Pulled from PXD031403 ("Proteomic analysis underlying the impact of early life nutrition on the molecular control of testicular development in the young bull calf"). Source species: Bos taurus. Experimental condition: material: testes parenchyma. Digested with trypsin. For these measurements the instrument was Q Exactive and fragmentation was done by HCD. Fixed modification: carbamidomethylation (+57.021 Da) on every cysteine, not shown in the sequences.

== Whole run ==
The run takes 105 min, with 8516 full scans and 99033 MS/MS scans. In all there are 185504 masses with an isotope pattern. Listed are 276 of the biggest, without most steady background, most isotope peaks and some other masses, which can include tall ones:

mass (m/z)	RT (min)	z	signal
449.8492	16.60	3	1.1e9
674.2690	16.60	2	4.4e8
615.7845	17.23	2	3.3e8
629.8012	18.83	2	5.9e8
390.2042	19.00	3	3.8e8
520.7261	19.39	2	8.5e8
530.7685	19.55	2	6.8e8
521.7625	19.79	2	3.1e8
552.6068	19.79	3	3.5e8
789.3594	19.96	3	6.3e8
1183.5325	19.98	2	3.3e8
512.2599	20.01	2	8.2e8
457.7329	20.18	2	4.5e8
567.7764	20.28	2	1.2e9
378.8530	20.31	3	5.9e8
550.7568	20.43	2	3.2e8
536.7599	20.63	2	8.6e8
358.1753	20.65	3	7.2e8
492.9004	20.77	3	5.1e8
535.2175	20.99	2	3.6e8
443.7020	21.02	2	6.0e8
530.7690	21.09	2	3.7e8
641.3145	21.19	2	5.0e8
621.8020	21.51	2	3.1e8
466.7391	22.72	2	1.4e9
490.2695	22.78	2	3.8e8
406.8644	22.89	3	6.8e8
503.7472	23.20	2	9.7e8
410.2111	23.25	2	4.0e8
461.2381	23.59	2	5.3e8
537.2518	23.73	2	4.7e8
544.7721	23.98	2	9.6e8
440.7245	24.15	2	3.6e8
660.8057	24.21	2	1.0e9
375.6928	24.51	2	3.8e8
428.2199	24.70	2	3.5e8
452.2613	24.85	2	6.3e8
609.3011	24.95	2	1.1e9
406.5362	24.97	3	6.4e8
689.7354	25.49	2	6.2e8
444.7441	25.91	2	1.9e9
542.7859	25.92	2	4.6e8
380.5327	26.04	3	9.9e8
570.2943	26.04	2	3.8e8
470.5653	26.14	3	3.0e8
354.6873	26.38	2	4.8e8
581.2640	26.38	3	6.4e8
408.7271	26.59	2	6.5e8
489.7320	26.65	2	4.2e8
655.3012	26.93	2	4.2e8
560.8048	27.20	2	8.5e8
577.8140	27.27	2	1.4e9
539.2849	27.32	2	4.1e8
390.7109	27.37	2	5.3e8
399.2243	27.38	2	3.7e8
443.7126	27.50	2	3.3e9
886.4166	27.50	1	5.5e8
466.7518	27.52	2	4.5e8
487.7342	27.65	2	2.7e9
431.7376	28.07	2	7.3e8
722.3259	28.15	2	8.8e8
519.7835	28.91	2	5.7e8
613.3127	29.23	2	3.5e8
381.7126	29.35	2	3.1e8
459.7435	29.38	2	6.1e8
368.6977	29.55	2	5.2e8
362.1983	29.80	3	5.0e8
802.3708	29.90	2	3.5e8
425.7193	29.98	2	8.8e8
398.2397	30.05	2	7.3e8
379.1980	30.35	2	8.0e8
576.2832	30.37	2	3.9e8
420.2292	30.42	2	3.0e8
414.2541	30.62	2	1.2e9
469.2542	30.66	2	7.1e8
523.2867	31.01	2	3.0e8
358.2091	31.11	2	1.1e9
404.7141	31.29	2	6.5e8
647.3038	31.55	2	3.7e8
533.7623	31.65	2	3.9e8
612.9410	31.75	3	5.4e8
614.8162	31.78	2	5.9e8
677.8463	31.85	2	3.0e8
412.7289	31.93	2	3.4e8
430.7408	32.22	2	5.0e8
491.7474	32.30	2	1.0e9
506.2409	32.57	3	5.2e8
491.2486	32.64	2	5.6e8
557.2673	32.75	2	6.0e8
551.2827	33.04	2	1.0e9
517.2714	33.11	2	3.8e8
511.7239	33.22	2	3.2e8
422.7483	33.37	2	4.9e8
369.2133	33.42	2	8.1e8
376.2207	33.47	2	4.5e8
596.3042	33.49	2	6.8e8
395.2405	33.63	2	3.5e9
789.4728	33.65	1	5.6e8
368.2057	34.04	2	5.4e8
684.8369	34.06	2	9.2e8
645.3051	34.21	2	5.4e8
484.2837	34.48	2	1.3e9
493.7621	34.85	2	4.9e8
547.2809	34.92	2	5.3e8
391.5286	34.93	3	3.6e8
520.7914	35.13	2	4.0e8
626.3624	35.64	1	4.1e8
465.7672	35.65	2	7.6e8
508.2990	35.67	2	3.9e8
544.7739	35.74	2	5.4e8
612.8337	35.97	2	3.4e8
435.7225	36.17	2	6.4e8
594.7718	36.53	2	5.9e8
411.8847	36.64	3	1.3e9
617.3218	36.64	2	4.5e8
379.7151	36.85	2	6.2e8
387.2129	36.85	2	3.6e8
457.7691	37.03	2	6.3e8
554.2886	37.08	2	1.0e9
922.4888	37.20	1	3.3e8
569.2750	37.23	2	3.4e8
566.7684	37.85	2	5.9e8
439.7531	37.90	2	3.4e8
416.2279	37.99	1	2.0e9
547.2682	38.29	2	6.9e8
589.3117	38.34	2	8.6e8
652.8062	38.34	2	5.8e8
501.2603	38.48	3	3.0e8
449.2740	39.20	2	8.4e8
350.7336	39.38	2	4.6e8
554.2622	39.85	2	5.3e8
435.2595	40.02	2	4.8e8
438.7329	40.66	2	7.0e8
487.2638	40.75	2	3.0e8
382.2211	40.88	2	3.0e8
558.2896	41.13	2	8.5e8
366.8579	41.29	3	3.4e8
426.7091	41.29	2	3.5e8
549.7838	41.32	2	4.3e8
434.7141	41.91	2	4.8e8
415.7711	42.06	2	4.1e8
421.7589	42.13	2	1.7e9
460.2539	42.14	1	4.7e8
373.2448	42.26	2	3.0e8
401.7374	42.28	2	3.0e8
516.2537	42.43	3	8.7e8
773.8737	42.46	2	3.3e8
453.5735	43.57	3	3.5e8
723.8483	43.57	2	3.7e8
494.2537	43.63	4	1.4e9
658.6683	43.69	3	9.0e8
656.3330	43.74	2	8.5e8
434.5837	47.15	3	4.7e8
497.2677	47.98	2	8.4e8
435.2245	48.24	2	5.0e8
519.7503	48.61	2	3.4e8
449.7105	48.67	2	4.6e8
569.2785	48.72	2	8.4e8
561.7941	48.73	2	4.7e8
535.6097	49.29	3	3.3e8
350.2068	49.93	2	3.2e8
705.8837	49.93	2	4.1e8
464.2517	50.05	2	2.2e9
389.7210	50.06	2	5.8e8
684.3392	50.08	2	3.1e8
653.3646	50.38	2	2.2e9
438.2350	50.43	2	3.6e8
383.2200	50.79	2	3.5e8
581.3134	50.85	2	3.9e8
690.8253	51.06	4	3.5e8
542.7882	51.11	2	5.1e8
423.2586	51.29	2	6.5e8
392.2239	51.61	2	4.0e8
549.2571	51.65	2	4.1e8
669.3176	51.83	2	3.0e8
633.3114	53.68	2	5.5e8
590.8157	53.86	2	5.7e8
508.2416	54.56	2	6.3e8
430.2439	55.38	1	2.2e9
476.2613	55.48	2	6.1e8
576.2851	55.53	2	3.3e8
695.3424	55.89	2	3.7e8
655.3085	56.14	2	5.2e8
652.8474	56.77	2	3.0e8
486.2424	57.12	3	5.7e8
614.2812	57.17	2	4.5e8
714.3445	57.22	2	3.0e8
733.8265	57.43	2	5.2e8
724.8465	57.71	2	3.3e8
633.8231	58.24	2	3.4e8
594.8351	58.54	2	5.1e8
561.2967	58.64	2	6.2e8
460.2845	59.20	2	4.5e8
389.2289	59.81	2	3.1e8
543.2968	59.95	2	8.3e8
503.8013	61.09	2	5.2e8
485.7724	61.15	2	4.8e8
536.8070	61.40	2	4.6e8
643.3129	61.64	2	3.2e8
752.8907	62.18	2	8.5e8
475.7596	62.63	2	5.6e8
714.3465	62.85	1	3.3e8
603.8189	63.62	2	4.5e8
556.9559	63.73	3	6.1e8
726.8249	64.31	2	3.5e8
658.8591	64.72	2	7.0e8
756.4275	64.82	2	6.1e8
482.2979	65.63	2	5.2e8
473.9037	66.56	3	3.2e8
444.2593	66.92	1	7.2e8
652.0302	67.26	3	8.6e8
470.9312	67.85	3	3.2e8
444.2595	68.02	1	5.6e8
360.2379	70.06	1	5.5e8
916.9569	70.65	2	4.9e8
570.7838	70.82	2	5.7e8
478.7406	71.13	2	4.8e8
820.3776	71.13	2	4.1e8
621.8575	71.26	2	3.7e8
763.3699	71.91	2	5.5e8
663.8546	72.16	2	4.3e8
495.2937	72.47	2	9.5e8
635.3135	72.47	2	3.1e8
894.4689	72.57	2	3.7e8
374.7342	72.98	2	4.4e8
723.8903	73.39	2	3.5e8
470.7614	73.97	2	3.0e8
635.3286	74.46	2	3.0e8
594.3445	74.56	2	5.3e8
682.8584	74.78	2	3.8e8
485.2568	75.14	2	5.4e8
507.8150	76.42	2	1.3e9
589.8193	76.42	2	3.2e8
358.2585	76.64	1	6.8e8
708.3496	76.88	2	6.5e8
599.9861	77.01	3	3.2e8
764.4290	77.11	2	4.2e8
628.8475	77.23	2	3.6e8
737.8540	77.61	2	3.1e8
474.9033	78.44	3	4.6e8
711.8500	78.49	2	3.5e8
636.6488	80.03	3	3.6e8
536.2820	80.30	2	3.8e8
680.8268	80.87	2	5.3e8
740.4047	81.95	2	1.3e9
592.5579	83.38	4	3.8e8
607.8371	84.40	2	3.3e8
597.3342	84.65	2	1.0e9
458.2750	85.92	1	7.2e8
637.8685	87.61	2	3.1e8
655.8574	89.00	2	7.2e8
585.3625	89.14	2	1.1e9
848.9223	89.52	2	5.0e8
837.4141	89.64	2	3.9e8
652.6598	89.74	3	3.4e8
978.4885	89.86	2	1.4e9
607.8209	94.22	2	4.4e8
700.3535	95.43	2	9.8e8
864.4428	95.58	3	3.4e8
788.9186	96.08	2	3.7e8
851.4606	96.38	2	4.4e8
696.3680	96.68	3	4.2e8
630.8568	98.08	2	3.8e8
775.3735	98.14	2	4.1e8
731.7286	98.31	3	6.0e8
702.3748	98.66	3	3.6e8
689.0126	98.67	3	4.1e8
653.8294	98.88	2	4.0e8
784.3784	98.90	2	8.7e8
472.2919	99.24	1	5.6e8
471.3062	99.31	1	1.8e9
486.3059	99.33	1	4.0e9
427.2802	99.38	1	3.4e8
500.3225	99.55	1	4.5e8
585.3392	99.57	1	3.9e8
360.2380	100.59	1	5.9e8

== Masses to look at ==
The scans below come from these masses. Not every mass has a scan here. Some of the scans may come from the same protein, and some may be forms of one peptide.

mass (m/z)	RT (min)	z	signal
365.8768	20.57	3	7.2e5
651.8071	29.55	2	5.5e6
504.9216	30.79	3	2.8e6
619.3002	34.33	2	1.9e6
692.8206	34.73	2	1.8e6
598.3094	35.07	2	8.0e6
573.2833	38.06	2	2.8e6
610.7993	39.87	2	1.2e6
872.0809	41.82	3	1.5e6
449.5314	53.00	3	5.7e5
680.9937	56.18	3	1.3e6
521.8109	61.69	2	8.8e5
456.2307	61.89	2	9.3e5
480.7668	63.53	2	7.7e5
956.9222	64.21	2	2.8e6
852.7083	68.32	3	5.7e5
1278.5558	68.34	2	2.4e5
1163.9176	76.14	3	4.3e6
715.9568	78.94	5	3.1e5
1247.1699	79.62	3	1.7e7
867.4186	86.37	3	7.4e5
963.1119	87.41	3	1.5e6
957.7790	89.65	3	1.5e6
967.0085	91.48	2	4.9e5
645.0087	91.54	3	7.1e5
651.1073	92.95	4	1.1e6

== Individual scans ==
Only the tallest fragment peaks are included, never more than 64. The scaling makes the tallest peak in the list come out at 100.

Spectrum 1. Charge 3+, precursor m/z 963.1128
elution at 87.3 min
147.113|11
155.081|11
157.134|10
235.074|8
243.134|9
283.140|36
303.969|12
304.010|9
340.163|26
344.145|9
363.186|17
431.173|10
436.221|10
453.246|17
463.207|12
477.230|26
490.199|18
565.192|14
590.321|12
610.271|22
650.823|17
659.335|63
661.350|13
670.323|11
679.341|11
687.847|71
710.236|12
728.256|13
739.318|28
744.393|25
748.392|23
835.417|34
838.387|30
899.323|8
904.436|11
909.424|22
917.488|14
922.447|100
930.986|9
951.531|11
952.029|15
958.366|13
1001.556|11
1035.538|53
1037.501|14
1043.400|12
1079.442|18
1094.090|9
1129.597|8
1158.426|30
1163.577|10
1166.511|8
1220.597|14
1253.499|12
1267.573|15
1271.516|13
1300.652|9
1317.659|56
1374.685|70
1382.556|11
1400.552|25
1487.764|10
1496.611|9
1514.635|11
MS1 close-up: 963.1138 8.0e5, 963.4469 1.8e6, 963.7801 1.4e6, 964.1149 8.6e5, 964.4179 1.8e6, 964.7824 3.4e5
Assigned peaks: 147.11 = y1 | 155.08 = int GP | 235.07 = b2 | 243.13 = int LE | 283.14 = int PGQ | 340.16 = int GPGQ | 344.15 = int LDD | 363.19 = y3 | 477.23 = y4 | 565.19 = b5 | 590.32 = y5 | 650.82 = y13-NH3(2+) | 659.34 = y13(2+) | 661.35 = y6 | 679.34 = y14-NH3(2+) | 687.85 = y14(2+) | 710.24 = b6-H2O | 728.26 = b6 | 744.39 = y15(2+) | 748.39 = y7 | 835.42 = y8 | 904.44 = y9-H2O | 922.45 = y9 | 1035.54 = y10 | 1043.40 = b9 | 1158.43 = b10 | 1163.58 = y11 | 1220.60 = y12 | 1253.50 = b11-H2O | 1271.52 = b11 | 1300.65 = y13-NH3 | 1317.66 = y13 | 1374.69 = y14 | 1382.56 = b12-H2O | 1400.55 = b12 | 1487.76 = y15 | 1496.61 = b13-NH3
Leading candidate: M[Oxidation]SENSYSLDDLEIGPGQLSSSALNSEK
Match probability: 0.99
Could also be: none
Protein: LIM domain and actin binding 1 (LIMA1, E1BDU8)

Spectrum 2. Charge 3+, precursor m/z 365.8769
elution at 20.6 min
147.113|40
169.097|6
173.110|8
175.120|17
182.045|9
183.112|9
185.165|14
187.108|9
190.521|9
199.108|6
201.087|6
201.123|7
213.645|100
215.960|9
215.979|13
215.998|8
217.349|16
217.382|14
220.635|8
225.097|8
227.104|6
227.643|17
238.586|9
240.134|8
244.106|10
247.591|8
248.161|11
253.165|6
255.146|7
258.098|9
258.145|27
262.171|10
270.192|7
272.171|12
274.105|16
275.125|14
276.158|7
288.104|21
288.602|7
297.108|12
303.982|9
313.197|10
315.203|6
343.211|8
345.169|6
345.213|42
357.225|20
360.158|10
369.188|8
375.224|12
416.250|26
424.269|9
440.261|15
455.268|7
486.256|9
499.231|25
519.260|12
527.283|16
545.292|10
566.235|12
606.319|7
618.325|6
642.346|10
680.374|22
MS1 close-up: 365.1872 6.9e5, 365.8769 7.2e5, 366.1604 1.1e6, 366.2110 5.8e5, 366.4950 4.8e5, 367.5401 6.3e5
Assigned peaks: 147.11 = y1 | 173.11 = y3(2+) | 227.64 = b4(2+) | 248.16 = y2 | 253.17 = b2-NH3 | 270.19 = b2 | 345.21 = y3 | 357.23 = b3 | 416.25 = y4 | 527.28 = y5-H2O | 545.29 = y5 | 642.35 = y6 | 680.37 = b6
Leading candidate: IRSPPEAPTK
Match probability: 0.99
Could also be: none
Protein: LIM domain and actin binding 1 (LIMA1, E1BDU8)

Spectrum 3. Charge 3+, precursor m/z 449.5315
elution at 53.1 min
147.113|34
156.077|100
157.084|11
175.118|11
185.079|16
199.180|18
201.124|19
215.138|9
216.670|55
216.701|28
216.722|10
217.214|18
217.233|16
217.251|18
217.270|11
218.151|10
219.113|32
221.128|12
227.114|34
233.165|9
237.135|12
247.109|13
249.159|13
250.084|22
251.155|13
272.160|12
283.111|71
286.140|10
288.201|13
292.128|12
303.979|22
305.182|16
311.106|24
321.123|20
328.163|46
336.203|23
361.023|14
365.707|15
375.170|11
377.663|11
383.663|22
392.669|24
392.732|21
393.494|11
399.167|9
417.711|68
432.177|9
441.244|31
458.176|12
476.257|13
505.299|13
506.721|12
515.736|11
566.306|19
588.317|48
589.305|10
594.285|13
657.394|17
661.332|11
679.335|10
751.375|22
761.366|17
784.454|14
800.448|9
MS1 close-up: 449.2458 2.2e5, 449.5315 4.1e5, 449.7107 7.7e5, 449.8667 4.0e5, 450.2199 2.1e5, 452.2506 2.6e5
Assigned peaks: no assignments
Leading candidate: no peptide assigned

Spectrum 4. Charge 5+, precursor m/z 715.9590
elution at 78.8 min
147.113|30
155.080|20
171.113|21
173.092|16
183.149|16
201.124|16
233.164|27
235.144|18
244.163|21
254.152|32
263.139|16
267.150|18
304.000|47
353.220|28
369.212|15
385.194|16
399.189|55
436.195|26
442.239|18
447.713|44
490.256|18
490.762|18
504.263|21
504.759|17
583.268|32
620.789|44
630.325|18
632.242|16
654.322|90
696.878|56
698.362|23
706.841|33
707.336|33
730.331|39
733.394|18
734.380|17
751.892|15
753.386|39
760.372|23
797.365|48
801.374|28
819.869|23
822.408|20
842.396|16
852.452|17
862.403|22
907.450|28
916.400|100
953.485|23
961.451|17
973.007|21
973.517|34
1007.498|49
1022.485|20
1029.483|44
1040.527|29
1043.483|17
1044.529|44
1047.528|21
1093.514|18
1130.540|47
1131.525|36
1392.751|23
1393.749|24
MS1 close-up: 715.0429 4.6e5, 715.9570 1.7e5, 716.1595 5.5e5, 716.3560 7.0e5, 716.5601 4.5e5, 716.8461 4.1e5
Assigned peaks: 147.11 = y1 | 254.15 = int VPG | 267.15 = y2-NH3 | 353.22 = int VPGV | 399.19 = b6(2+) | 442.24 = y4 | 447.71 = b7(2+) | 504.26 = b8(2+) | 654.32 = y6 | 696.88 = y14(2+) | 753.39 = y7 | 797.37 = b6 | 819.87 = b14(2+) | 852.45 = y8 | 961.45 = b17(2+) | 1007.50 = b8 | 1040.53 = y10 | 1392.75 = y14 | 1393.75 = y14 isotope
Leading candidate: RPHDYQPLPGM[Oxidation]SENPSVYVPGVVSTVVPDSAHK
Match probability: 0.90
Could also be: none
Protein: Splicing factor U2AF subunit (U2AF2, Q24JZ8)

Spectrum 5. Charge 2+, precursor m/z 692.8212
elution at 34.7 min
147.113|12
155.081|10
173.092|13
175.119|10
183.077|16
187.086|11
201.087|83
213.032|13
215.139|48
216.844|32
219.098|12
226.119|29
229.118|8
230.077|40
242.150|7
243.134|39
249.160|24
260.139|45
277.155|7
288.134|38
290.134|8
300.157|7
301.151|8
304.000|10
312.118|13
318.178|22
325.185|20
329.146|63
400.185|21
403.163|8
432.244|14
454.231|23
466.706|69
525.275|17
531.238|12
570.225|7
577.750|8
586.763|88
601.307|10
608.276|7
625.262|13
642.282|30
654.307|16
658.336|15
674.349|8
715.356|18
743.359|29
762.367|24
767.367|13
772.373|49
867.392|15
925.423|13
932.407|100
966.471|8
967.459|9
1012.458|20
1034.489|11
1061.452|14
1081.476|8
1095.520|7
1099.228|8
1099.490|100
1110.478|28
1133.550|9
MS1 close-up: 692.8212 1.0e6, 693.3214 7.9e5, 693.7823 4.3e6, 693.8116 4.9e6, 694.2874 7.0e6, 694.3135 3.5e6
Assigned peaks: 201.09 = y2-H2O | 219.10 = y2 | 230.08 = b2 | 290.13 = y3 | 300.16 = int VEA | 301.15 = a3 | 312.12 = b3-NH3 | 325.19 = int PQV | 329.15 = b3 | 400.19 = b4 | 454.23 = int PQVE | 625.26 = b7-NH3 | 642.28 = b7 | 654.31 = int PQVEAE | 743.36 = y7 | 867.39 = b9 | 966.47 = b10 | 967.46 = y10-H2O | 1095.52 = b11
Leading candidate: NDVAGGQPQVEAEA
Match probability: 0.99
Could also be: none
Protein: Peptidyl-prolyl cis-trans isomerase FKBP4 (FKBP4, Q9TRY0)
Likely interfering peptide: TWSSYTDNPSTK [z=2] - 147.11 = y1 | 288.13 = b2 | 432.24 = y4 | 762.37 = y7 | 925.42 = y8 | 1012.46 = y9 | 1099.49 = y10

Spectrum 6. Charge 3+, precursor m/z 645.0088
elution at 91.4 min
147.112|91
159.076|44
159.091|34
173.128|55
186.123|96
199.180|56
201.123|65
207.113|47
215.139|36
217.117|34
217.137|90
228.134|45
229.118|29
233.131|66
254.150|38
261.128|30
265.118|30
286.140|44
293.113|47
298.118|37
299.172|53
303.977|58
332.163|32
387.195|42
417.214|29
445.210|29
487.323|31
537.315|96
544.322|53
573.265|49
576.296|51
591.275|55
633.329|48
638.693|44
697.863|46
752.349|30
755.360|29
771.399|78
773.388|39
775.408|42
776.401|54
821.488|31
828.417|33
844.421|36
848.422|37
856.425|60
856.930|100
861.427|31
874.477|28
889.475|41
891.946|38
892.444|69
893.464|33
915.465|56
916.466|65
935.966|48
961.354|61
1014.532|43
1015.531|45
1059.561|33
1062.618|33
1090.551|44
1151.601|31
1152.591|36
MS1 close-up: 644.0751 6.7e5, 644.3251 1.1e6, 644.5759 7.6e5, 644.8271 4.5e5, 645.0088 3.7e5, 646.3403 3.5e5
Assigned peaks: 147.11 = y1 | 199.18 = a2 | 487.32 = y4 | 775.41 = y6 | 874.48 = y7 | 1090.55 = y9
Leading candidate: LLQDYPITDVCQVLQK
Match probability: 0.90
Could also be: none
Protein: TBC1 domain family member 13 (TBC1D13, A0AAA9SJI3)

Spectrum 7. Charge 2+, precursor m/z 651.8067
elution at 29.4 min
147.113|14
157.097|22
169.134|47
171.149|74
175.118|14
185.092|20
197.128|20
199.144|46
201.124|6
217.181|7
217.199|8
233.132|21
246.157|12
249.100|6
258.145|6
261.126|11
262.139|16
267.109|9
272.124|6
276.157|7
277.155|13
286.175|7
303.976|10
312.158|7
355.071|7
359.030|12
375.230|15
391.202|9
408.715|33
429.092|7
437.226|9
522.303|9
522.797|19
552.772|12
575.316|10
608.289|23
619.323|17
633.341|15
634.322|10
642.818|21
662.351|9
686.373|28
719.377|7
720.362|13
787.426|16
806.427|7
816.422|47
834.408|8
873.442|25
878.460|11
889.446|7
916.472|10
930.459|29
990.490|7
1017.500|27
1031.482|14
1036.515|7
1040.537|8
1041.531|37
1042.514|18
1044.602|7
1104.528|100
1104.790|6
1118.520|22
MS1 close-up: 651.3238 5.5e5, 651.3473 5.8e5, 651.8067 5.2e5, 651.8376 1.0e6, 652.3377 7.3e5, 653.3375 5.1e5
Assigned peaks: 147.11 = y1 | 157.10 = a2 | 185.09 = b2 | 258.15 = y2-H2O | 272.12 = b3 | 276.16 = y2 | 608.29 = y11(2+) | 686.37 = y6 | 787.43 = y7 | 916.47 = y8 | 1031.48 = y9 | 1118.52 = y10
Leading candidate: SPSDETPALEEK
Match probability: 0.99
Could also be: none
Protein: Ran-binding protein 3 (RANBP3, A0A3Q1LX08)

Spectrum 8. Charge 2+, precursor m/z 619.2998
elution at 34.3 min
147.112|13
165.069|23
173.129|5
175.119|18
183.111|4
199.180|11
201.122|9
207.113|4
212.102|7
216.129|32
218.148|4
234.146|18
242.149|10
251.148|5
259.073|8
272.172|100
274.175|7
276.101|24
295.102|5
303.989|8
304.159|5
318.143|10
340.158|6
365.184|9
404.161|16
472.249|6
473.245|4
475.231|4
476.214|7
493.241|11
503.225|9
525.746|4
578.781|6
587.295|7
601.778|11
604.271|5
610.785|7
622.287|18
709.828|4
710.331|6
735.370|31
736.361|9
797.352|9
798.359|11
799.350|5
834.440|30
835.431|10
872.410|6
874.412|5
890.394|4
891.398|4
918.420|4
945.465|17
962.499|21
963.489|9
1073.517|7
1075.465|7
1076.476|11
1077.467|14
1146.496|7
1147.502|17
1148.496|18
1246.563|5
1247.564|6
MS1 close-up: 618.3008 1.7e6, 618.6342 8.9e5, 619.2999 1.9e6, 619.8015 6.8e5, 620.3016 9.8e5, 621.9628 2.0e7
Assigned peaks: 147.11 = y1 | 212.10 = b2-CH4SO | 234.15 = y2 | 259.07 = b2-NH3 | 276.10 = b2 | 365.18 = y3 | 404.16 = b3 | 473.25 = y8-NH3(2+) | 475.23 = y4-H2O | 476.21 = y4-NH3 | 493.24 = y4 | 503.23 = b4 | 604.27 = y5-H2O | 610.79 = precursor-NH3(2+) | 622.29 = y5 | 735.37 = y6 | 834.44 = y7 | 945.47 = y8-NH3 | 962.50 = y8 | 1073.52 = y9-NH3
Leading candidate: M[Oxidation]QQVLEQMSK
Match probability: 0.99
Could also be: none
Protein: Golgin A2 (GOLGA2, A0A3Q1LTM9)

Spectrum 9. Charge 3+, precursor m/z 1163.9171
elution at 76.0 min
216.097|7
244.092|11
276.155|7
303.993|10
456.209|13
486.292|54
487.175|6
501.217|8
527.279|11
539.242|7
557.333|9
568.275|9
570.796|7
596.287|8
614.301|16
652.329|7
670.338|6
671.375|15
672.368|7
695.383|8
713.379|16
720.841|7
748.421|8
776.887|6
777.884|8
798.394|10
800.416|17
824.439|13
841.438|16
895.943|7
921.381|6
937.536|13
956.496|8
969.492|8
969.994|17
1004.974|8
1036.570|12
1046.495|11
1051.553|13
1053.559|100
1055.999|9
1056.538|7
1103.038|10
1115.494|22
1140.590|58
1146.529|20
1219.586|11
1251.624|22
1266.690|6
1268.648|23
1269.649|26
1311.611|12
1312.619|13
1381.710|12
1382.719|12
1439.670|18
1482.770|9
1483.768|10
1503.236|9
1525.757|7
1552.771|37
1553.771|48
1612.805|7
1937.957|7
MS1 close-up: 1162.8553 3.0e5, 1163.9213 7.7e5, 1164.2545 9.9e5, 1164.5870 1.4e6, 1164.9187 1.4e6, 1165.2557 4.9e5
Assigned peaks: 216.10 = a2 | 244.09 = b2 | 276.16 = y2 | 456.21 = int PSAAE | 486.29 = y4 | 487.18 = b4 | 527.28 = y10(2+) | 557.33 = y5 | 568.28 = int PGVENA | 570.80 = y11(2+) | 671.38 = y6 | 776.89 = b13(2+) | 800.42 = y7 | 895.94 = b16-NH3(2+) | 956.50 = y9 | 969.49 = y19(2+) | 969.99 = y19(2+) isotope | 1046.50 = b19-NH3(2+) | 1053.56 = y10 | 1103.04 = b20-NH3(2+) | 1115.49 = b9 | 1140.59 = y11 | 1251.62 = y12-NH3 | 1268.65 = y12 | 1269.65 = y12 isotope | 1311.61 = b11 | 1312.62 = b11 isotope | 1381.71 = y13 | 1382.72 = y13 isotope | 1439.67 = b12 | 1482.77 = y14 | 1483.77 = y14 isotope | 1552.77 = b13 | 1553.77 = b13 isotope | 1937.96 = y19
Leading candidate: NENEETLERPVQLPSAAETLQSPGVENAPIEK
Match probability: 0.99
Could also be: none
Protein: LIM domain and actin binding 1 (LIMA1, E1BDU8)

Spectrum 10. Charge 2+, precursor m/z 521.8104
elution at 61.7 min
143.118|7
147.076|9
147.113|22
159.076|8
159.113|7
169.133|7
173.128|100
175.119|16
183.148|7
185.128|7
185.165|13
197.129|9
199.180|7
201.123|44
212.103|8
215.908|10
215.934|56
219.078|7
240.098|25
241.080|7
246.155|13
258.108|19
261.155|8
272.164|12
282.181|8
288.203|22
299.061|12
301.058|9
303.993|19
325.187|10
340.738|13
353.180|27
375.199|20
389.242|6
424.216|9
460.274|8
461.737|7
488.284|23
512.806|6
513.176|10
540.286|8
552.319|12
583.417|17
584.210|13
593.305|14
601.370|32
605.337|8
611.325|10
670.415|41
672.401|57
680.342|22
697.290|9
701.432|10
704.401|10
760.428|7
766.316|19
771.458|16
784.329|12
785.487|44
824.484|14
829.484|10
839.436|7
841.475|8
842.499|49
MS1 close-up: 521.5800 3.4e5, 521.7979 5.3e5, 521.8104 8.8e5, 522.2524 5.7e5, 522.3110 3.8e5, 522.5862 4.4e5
Assigned peaks: 147.11 = y1 | 173.13 = a2 | 201.12 = b2 | 272.16 = b3 | 282.18 = int PLA | 389.24 = y3 | 460.27 = y4 | 512.81 = precursor-H2O(2+) | 670.42 = y6 | 771.46 = y7 | 824.48 = y8-H2O | 842.50 = y8
Leading candidate: SLATPLALEK
Match probability: 0.99
Could also be: none
Protein: Pleckstrin homology domain-containing family A member 2 (PLEKHA2, Q3ZBA3)

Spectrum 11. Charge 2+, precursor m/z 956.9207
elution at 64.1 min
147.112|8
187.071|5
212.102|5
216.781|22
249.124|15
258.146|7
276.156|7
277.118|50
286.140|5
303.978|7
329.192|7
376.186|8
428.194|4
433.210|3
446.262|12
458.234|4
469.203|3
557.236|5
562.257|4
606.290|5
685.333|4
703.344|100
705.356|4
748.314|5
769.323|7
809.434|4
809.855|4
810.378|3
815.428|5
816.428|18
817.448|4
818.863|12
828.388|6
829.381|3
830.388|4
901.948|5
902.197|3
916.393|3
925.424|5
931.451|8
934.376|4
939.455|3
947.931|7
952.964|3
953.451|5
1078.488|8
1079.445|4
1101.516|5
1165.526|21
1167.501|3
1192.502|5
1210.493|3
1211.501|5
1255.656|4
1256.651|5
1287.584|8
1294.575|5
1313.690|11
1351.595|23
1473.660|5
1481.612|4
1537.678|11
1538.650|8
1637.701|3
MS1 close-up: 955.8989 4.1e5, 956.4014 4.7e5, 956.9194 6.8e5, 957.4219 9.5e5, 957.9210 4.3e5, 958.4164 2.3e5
Assigned peaks: 147.11 = y1 | 187.07 = int GE | 249.12 = a2 | 258.15 = y2-H2O | 276.16 = y2 | 277.12 = b2 | 286.14 = int EVG | 376.19 = b3 | 428.19 = int LPCG | 433.21 = b4 | 446.26 = y4 | 557.24 = int PCGLE | 562.26 = b5 | 606.29 = y5 | 685.33 = y6-H2O | 703.34 = y6 | 748.31 = b7 | 769.32 = y14(2+) | 809.86 = y15-H2O(2+) | 816.43 = y7 | 818.86 = y15(2+) | 931.45 = y8 | 947.93 = precursor-H2O(2+) | 1078.49 = y9 | 1165.53 = y10 | 1192.50 = b11-H2O | 1210.49 = b11 | 1211.50 = b11 isotope | 1287.58 = y12-CH4SO | 1294.58 = y11 | 1351.60 = y12 | 1473.66 = y14-CH4SO | 1537.68 = y14 | 1637.70 = b15
Leading candidate: FEVGEGESM[Oxidation]DLPCGLEK
Match probability: 0.99
Could also be: none
Protein: Peptidyl-prolyl cis-trans isomerase FKBP4 (FKBP4, Q9TRY0)

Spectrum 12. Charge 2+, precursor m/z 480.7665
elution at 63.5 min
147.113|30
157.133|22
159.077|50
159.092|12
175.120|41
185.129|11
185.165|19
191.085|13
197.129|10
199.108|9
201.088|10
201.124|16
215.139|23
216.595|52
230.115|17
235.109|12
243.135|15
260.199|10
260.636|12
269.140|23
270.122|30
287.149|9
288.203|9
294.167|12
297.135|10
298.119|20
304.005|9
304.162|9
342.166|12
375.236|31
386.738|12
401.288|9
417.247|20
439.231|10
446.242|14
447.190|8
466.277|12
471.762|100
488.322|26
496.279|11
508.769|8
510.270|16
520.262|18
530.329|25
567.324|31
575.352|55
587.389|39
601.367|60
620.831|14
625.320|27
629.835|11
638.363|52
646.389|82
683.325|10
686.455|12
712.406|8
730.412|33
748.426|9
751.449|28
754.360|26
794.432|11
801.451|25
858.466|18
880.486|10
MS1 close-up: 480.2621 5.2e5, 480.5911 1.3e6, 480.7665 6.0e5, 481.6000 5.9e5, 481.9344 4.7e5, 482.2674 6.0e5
Assigned peaks: 159.09 = W immonium | 175.12 = y1 | 287.15 = a2 | 288.20 = y2 | 297.14 = b2-H2O | 298.12 = b2-NH3 | 375.24 = y3 | 471.76 = precursor-H2O(2+) | 488.32 = y4 | 575.35 = y5 | 646.39 = y6
Leading candidate: QWASLSLR
Match probability: 0.99
Could also be: none
Protein: LIM domain and actin binding 1 (LIMA1, E1BDU8)
Likely interfering peptide: M[Oxidation]ALDIEIATYRK [z=3] - 147.11 = y1 | 447.19 = b4 | 466.28 = y3 | 567.32 = y4 | 638.36 = y5 | 751.45 = y6 | 880.49 = y7

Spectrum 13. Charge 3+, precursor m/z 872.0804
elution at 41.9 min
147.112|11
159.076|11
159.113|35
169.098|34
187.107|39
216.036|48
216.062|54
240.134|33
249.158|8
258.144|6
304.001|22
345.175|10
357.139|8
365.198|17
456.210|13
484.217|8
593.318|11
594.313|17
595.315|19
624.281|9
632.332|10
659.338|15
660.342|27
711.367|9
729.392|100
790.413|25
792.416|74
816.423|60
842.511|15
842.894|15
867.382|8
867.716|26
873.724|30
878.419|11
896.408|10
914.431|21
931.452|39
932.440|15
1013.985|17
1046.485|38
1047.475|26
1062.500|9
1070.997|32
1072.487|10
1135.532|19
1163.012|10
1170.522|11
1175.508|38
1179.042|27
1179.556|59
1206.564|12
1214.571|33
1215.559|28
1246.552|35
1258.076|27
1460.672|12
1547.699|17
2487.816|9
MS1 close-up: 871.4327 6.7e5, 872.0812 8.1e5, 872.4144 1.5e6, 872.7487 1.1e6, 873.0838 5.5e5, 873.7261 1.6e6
Assigned peaks: 147.11 = y1 | 159.08 = int SA | 159.11 = a2 | 169.10 = b2-H2O | 187.11 = b2 | 240.13 = b3-H2O | 258.14 = b3 | 345.18 = b4 | 357.14 = int DSPG | 365.20 = y7(2+) | 456.21 = b5-H2O | 484.22 = int PGNSQ | 632.33 = y6 | 711.37 = y7-H2O | 729.39 = y7 | 816.42 = y8 | 842.89 = y16(2+) | 878.42 = y17(2+) | 914.43 = y9-NH3 | 931.45 = y9 | 1013.99 = y20(2+) | 1046.49 = y10 | 1062.50 = y21-NH3(2+) | 1071.00 = y21(2+) | 1135.53 = y22(2+) | 1170.52 = y23-NH3(2+) | 1175.51 = y11 | 1179.04 = y23(2+) | 1214.57 = y24(2+) | 1246.55 = y12 | 1258.08 = y25(2+) | 1460.67 = y14 | 1547.70 = y15
Leading candidate: VSASENSLAAHSTLAEDDSPGNSQVK
Match probability: 0.99
Could also be: none
Protein: LIM domain and actin binding 1 (LIMA1, E1BDU8)

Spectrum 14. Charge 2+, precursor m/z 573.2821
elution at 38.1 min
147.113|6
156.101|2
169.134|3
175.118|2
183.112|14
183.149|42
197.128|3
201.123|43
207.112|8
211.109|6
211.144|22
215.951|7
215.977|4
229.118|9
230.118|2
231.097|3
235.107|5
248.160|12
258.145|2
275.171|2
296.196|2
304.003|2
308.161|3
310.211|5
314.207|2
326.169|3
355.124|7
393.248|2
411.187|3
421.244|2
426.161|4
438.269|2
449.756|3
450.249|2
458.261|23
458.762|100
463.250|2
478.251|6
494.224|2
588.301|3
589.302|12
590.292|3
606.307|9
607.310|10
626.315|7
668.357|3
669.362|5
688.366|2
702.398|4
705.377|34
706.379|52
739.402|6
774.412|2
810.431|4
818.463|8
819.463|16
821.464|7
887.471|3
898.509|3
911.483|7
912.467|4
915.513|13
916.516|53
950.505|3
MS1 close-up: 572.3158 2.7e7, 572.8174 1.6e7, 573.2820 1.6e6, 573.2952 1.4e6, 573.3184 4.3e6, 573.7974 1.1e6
Assigned peaks: 147.11 = y1 | 231.10 = a2 | 258.15 = y2-NH3 | 275.17 = y2 | 355.12 = b3-H2O | 426.16 = b4-H2O | 589.30 = y4 | 702.40 = y5 | 887.47 = y7
Leading candidate: EENAIWQQK
Match probability: 0.90
Could also be: none
Protein: Golgin A2 (GOLGA2, A0A3Q1LTM9)
Likely interfering peptide: YATALYSAASK [z=2] - 235.11 = b2 | 463.25 = y5 | 626.32 = y6 | 739.40 = y7 | 810.43 = y8 | 911.48 = y9

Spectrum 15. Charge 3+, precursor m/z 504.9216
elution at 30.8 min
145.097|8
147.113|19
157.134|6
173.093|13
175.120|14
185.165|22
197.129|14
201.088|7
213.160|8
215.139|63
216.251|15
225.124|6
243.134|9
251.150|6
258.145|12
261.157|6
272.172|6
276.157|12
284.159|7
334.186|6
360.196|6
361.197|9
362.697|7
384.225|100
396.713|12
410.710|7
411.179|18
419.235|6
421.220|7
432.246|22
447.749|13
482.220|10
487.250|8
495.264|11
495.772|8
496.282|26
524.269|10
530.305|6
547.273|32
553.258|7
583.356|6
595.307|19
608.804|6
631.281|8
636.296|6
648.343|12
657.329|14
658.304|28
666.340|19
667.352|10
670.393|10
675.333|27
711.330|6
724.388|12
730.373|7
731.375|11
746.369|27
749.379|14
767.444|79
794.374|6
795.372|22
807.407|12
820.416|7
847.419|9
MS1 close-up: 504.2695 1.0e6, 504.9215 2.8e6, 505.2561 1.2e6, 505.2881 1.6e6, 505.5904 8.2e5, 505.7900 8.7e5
Assigned peaks: 147.11 = y1 | 258.15 = y2-H2O | 276.16 = y2 | 410.71 = b8-H2O(2+) | 411.18 = b3 | 432.25 = y4 | 482.22 = int CHLA | 524.27 = b4 | 547.27 = y5 | 595.31 = b5 | 657.33 = y6-H2O | 658.30 = y6-NH3 | 666.34 = b6 | 675.33 = y6 | 746.37 = y7 | 749.38 = b7-H2O | 820.42 = b8-H2O | 847.42 = y8
Leading candidate: LCHLAATAQDGVEK
Match probability: 0.99
Could also be: none
Protein: Golgin A2 (GOLGA2, A0A3Q1LTM9)

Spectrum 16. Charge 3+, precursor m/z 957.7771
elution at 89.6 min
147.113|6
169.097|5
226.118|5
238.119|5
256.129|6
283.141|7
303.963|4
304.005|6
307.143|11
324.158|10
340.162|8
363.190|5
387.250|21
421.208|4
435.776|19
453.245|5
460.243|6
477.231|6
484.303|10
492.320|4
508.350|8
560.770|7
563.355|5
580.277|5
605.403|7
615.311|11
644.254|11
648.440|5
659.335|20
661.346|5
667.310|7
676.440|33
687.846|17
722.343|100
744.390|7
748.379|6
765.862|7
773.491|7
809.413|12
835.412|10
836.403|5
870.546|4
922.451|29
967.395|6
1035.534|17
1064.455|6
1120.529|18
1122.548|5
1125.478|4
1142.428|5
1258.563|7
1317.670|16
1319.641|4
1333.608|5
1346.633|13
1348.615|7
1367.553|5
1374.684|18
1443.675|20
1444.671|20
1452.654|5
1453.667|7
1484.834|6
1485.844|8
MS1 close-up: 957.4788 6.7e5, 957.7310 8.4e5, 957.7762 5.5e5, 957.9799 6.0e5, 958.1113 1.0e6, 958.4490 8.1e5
Compared with scan 1, the neutral mass is about 16.01 Da lighter. The peaks in common include scan 1's y8, y9, y10, y13, y13(2+), y14, y14(2+) and y15(2+). Moved by the same mass: scan 1's b10 to 1142.43.
Assigned peaks: 147.11 = y1 | 283.14 = int PGQ | 340.16 = int GPGQ | 363.19 = y3 | 477.23 = y4 | 659.34 = y13(2+) | 661.35 = y6 | 687.85 = y14(2+) | 744.39 = y15(2+) | 748.38 = y7 | 835.41 = y8 | 922.45 = y9 | 1035.53 = y10 | 1142.43 = b10 | 1317.67 = y13 | 1367.55 = b12-NH3 | 1374.68 = y14
Leading candidate: MSENSYSLDDLEIGPGQLSSSALNSEK
Match probability: 0.90
Could also be: none
Protein: LIM domain and actin binding 1 (LIMA1, E1BDU8)

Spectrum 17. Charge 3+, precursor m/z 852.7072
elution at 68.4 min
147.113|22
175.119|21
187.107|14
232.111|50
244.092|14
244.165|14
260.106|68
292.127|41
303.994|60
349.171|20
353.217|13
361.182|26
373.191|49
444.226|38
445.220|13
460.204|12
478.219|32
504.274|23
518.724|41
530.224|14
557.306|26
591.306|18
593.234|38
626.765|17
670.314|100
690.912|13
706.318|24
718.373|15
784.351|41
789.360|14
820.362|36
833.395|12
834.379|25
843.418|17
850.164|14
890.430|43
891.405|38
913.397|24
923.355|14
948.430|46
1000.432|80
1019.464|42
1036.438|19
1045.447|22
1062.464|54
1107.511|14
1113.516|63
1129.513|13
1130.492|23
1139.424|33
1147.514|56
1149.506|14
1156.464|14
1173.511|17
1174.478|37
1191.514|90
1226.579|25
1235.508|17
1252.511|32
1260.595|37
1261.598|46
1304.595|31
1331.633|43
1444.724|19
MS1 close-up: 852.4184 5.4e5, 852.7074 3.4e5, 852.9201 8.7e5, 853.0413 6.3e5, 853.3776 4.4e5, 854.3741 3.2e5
Assigned peaks: 147.11 = y1 | 292.13 = int SFG | 349.17 = y3 | 460.20 = y4-H2O | 478.22 = y4 | 530.22 = b5-H2O | 593.23 = y5 | 706.32 = y6 | 820.36 = y7 | 891.41 = y8 | 948.43 = y9 | 1045.45 = y10-NH3 | 1062.46 = y10 | 1139.42 = b11 | 1173.51 = y11-H2O | 1174.48 = y11-NH3 | 1191.51 = y11 | 1235.51 = b12-NH3 | 1252.51 = b12 | 1304.60 = y12
Leading candidate: ESPSFGM[Oxidation]GSENLIENGANLDESDK
Match probability: 0.99
Could also be: none
Protein: LIM domain and actin binding 1 (LIMA1, E1BDU8)

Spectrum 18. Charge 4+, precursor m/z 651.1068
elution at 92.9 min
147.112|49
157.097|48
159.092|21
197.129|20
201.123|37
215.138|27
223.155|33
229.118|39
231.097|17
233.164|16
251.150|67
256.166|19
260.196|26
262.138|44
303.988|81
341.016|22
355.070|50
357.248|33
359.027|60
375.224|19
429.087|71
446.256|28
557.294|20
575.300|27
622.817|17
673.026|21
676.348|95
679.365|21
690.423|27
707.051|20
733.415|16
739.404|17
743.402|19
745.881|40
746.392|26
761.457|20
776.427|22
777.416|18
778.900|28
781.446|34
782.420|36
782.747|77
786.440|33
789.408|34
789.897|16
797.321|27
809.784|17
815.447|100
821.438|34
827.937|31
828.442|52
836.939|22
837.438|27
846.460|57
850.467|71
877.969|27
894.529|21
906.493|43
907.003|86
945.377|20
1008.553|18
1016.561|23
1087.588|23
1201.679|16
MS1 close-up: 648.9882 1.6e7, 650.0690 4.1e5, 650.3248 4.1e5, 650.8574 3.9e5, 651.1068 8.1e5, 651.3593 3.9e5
Assigned peaks: no assignments
Leading candidate: not identified

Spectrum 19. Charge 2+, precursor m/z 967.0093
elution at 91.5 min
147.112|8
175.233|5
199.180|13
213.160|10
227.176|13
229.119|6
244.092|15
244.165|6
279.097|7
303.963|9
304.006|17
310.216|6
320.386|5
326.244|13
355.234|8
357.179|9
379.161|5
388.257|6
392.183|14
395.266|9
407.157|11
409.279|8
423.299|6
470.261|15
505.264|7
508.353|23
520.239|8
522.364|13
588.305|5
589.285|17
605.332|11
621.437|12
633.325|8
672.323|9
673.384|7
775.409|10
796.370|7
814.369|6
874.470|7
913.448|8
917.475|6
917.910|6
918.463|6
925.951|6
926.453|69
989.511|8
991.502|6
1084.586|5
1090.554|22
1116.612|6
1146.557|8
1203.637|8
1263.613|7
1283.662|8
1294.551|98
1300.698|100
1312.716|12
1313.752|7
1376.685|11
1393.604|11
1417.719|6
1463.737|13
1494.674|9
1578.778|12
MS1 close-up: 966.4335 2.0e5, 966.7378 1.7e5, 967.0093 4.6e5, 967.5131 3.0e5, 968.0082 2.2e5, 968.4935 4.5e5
Same neutral mass as scan 6, at another charge and at about the same time. The peaks in common include that scan's y1, y6, y7 and y9.
Assigned peaks: 147.11 = y1 | 199.18 = a2 | 227.18 = b2 | 355.23 = b3 | 357.18 = int LQD | 388.26 = y3 | 407.16 = int QDY | 470.26 = b4 | 520.24 = int LQDY | 605.33 = a5 | 633.33 = b5 | 775.41 = y6 | 874.47 = y7 | 989.51 = y8 | 1090.55 = y9 | 1203.64 = y10 | 1283.66 = y11-NH3 | 1300.70 = y11 | 1463.74 = y12 | 1578.78 = y13
Leading candidate: LLQDYPITDVCQVLQK
Match probability: 0.99
Could also be: none
Protein: TBC1 domain family member 13 (TBC1D13, A0AAA9SJI3)

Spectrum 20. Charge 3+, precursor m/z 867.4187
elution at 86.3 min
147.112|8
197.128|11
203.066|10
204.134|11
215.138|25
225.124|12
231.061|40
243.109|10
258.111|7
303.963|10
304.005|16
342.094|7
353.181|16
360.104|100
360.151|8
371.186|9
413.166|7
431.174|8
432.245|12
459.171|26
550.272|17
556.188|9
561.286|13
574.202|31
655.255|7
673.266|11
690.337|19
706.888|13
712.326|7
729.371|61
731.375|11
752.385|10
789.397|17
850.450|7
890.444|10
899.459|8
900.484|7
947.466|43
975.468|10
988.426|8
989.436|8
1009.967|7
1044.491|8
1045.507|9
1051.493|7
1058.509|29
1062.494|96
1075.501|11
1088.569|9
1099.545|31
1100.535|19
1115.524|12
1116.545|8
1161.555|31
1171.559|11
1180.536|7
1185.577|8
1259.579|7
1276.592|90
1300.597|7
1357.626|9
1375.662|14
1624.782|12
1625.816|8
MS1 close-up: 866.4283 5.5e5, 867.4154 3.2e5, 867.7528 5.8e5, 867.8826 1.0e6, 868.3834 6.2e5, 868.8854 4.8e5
Assigned peaks: 215.14 = a2 | 225.12 = b2-H2O | 353.18 = b3-H2O | 371.19 = b3 | 550.27 = y8(2+) | 729.37 = y5 | 1009.97 = y17(2+) | 1058.51 = b19(2+) | 1099.55 = y8 | 1115.52 = y19(2+) | 1300.60 = y10 | 1357.63 = y11 | 1624.78 = y14
Leading candidate: EIQNPQEHPGLGSNPCIPFFYR
Match probability: 0.90
Could also be: none
Protein: Golgin A2 (GOLGA2, A0A3Q1LTM9)

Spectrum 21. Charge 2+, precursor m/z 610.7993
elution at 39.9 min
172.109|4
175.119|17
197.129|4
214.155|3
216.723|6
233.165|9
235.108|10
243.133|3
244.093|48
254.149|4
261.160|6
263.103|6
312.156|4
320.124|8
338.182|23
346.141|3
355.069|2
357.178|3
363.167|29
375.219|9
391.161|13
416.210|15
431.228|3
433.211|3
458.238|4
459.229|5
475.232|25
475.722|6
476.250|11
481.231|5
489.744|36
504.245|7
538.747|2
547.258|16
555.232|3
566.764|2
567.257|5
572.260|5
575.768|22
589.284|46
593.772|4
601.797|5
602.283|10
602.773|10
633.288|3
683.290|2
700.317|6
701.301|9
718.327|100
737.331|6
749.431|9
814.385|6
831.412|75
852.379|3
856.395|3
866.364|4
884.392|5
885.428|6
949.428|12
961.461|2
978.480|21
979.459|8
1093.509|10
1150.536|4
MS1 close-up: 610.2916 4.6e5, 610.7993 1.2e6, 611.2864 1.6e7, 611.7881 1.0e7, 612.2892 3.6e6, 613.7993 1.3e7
Assigned peaks: 175.12 = y1 | 214.16 = a2 | 481.23 = y8-H2O(2+) | 601.80 = precursor-H2O(2+) | 602.28 = precursor-NH3(2+) | 737.33 = y6 | 866.36 = y7 | 979.46 = y8
Leading candidate: QILETMQSDR
Match probability: 0.90
Could also be: none
Protein: Golgin A2 (GOLGA2, A0A3Q1LTM9)

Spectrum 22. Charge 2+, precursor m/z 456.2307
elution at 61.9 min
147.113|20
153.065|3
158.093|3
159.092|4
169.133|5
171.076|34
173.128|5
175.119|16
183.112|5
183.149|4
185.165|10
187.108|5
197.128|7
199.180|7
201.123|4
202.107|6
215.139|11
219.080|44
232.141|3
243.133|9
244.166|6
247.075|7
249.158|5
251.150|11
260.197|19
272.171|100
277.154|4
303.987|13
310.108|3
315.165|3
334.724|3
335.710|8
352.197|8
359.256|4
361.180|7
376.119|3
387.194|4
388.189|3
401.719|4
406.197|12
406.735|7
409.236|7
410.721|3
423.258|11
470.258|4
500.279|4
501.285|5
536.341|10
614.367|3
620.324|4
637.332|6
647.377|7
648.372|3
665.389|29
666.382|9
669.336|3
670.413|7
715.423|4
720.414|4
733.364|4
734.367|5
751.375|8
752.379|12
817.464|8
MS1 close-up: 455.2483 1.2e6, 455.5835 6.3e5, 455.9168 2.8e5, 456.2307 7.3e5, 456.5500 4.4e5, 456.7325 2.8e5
Assigned peaks: 147.11 = y1 | 219.08 = a2 | 247.08 = b2 | 260.20 = y2 | 376.12 = b3 | 388.19 = int ELY-H2O | 406.20 = int ELY | 423.26 = y3 | 536.34 = y4 | 647.38 = y5-H2O | 648.37 = y5-NH3 | 665.39 = y5
Leading candidate: DMELYLK
Match probability: 0.98
Could also be: none
Protein: TBC1 domain family member 13 (TBC1D13, A0AAA9SJI3)
Likely interfering peptide: LHTLGDNLLDPR [z=3] - 175.12 = y1 | 251.15 = b2 | 272.17 = y2 | 352.20 = b3 | 500.28 = y4 | 637.33 = b6 | 751.38 = b7

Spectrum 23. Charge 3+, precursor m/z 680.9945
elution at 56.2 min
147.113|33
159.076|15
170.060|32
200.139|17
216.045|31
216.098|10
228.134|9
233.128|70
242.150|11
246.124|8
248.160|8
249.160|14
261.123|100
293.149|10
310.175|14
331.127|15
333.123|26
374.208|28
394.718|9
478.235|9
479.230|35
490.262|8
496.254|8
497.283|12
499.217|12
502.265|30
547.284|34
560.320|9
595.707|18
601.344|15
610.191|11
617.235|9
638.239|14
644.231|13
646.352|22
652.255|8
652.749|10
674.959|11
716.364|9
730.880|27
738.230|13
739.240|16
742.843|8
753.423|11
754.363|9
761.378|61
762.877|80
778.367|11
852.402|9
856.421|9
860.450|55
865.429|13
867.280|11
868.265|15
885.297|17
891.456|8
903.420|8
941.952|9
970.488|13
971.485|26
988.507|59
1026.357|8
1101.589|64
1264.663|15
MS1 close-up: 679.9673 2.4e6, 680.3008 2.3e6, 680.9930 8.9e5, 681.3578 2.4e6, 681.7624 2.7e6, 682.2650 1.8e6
Assigned peaks: 147.11 = y1 | 159.08 = b2 | 216.10 = b3 | 331.13 = b4 | 499.22 = b6-H2O | 730.88 = y14-CH4SO(2+) | 754.36 = y14-NH3(2+) | 762.88 = y14(2+) | 891.46 = y8 | 941.95 = y18(2+)
Leading candidate: TGGDSVPAEAHQALQVAM[Oxidation]DK
Match probability: 0.90
Could also be: none
Protein: Golgin A2 (GOLGA2, A0A3Q1LTM9)

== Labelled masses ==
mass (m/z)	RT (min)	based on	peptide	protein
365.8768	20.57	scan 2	IRSPPEAPTK	LIMA1
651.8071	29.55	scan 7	SPSDETPALEEK	RANBP3
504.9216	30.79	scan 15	LCHLAATAQDGVEK	GOLGA2
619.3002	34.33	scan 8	M[Oxidation]QQVLEQMSK	GOLGA2
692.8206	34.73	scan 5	NDVAGGQPQVEAEA	FKBP4
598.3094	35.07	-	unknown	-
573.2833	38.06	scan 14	EENAIWQQK	GOLGA2
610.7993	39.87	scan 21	QILETMQSDR	GOLGA2
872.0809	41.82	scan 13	VSASENSLAAHSTLAEDDSPGNSQVK	LIMA1
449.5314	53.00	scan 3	unknown	-
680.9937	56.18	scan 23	TGGDSVPAEAHQALQVAM[Oxidation]DK	GOLGA2
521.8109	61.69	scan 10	SLATPLALEK	PLEKHA2
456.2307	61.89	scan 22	DMELYLK	TBC1D13
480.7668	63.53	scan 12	QWASLSLR	LIMA1
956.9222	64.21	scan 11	FEVGEGESM[Oxidation]DLPCGLEK	FKBP4
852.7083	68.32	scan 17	ESPSFGM[Oxidation]GSENLIENGANLDESDK	LIMA1
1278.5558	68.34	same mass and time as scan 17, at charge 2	ESPSFGM[Oxidation]GSENLIENGANLDESDK	LIMA1
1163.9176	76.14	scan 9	NENEETLERPVQLPSAAETLQSPGVENAPIEK	LIMA1
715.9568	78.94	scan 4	RPHDYQPLPGM[Oxidation]SENPSVYVPGVVSTVVPDSAHK	U2AF2
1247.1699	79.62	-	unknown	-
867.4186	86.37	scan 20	EIQNPQEHPGLGSNPCIPFFYR	GOLGA2
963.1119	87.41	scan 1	M[Oxidation]SENSYSLDDLEIGPGQLSSSALNSEK	LIMA1
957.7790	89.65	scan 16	MSENSYSLDDLEIGPGQLSSSALNSEK	LIMA1
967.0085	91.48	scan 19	LLQDYPITDVCQVLQK	TBC1D13
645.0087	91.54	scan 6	LLQDYPITDVCQVLQK	TBC1D13
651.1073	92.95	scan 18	unknown	-

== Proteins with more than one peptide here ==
- Scans 1, 2, 9, 12, 13, 16 and 17: 6 peptides of LIM domain and actin binding 1 (LIMA1, E1BDU8). These scans cover residues 10-17, 130-139, 224-250, 325-350, 470-501 and 670-693 of its 761 residues.
- Scans 5 and 11: 2 peptides of Peptidyl-prolyl cis-trans isomerase FKBP4 (FKBP4, Q9TRY0). These scans cover residues 190-206 and 446-459 of its 459 residues.
- Scans 6, 19 and 22: 2 peptides of TBC1 domain family member 13 (TBC1D13, A0AAA9SJI3). These scans cover residues 376-382 and 454-469 of its 477 residues.
- Scans 8, 14, 15, 20, 21 and 23: 6 peptides of Golgin A2 (GOLGA2, A0A3Q1LTM9). These scans cover residues 435-453, 556-565, 799-812, 819-838 and 999-1020 of its 1032 residues.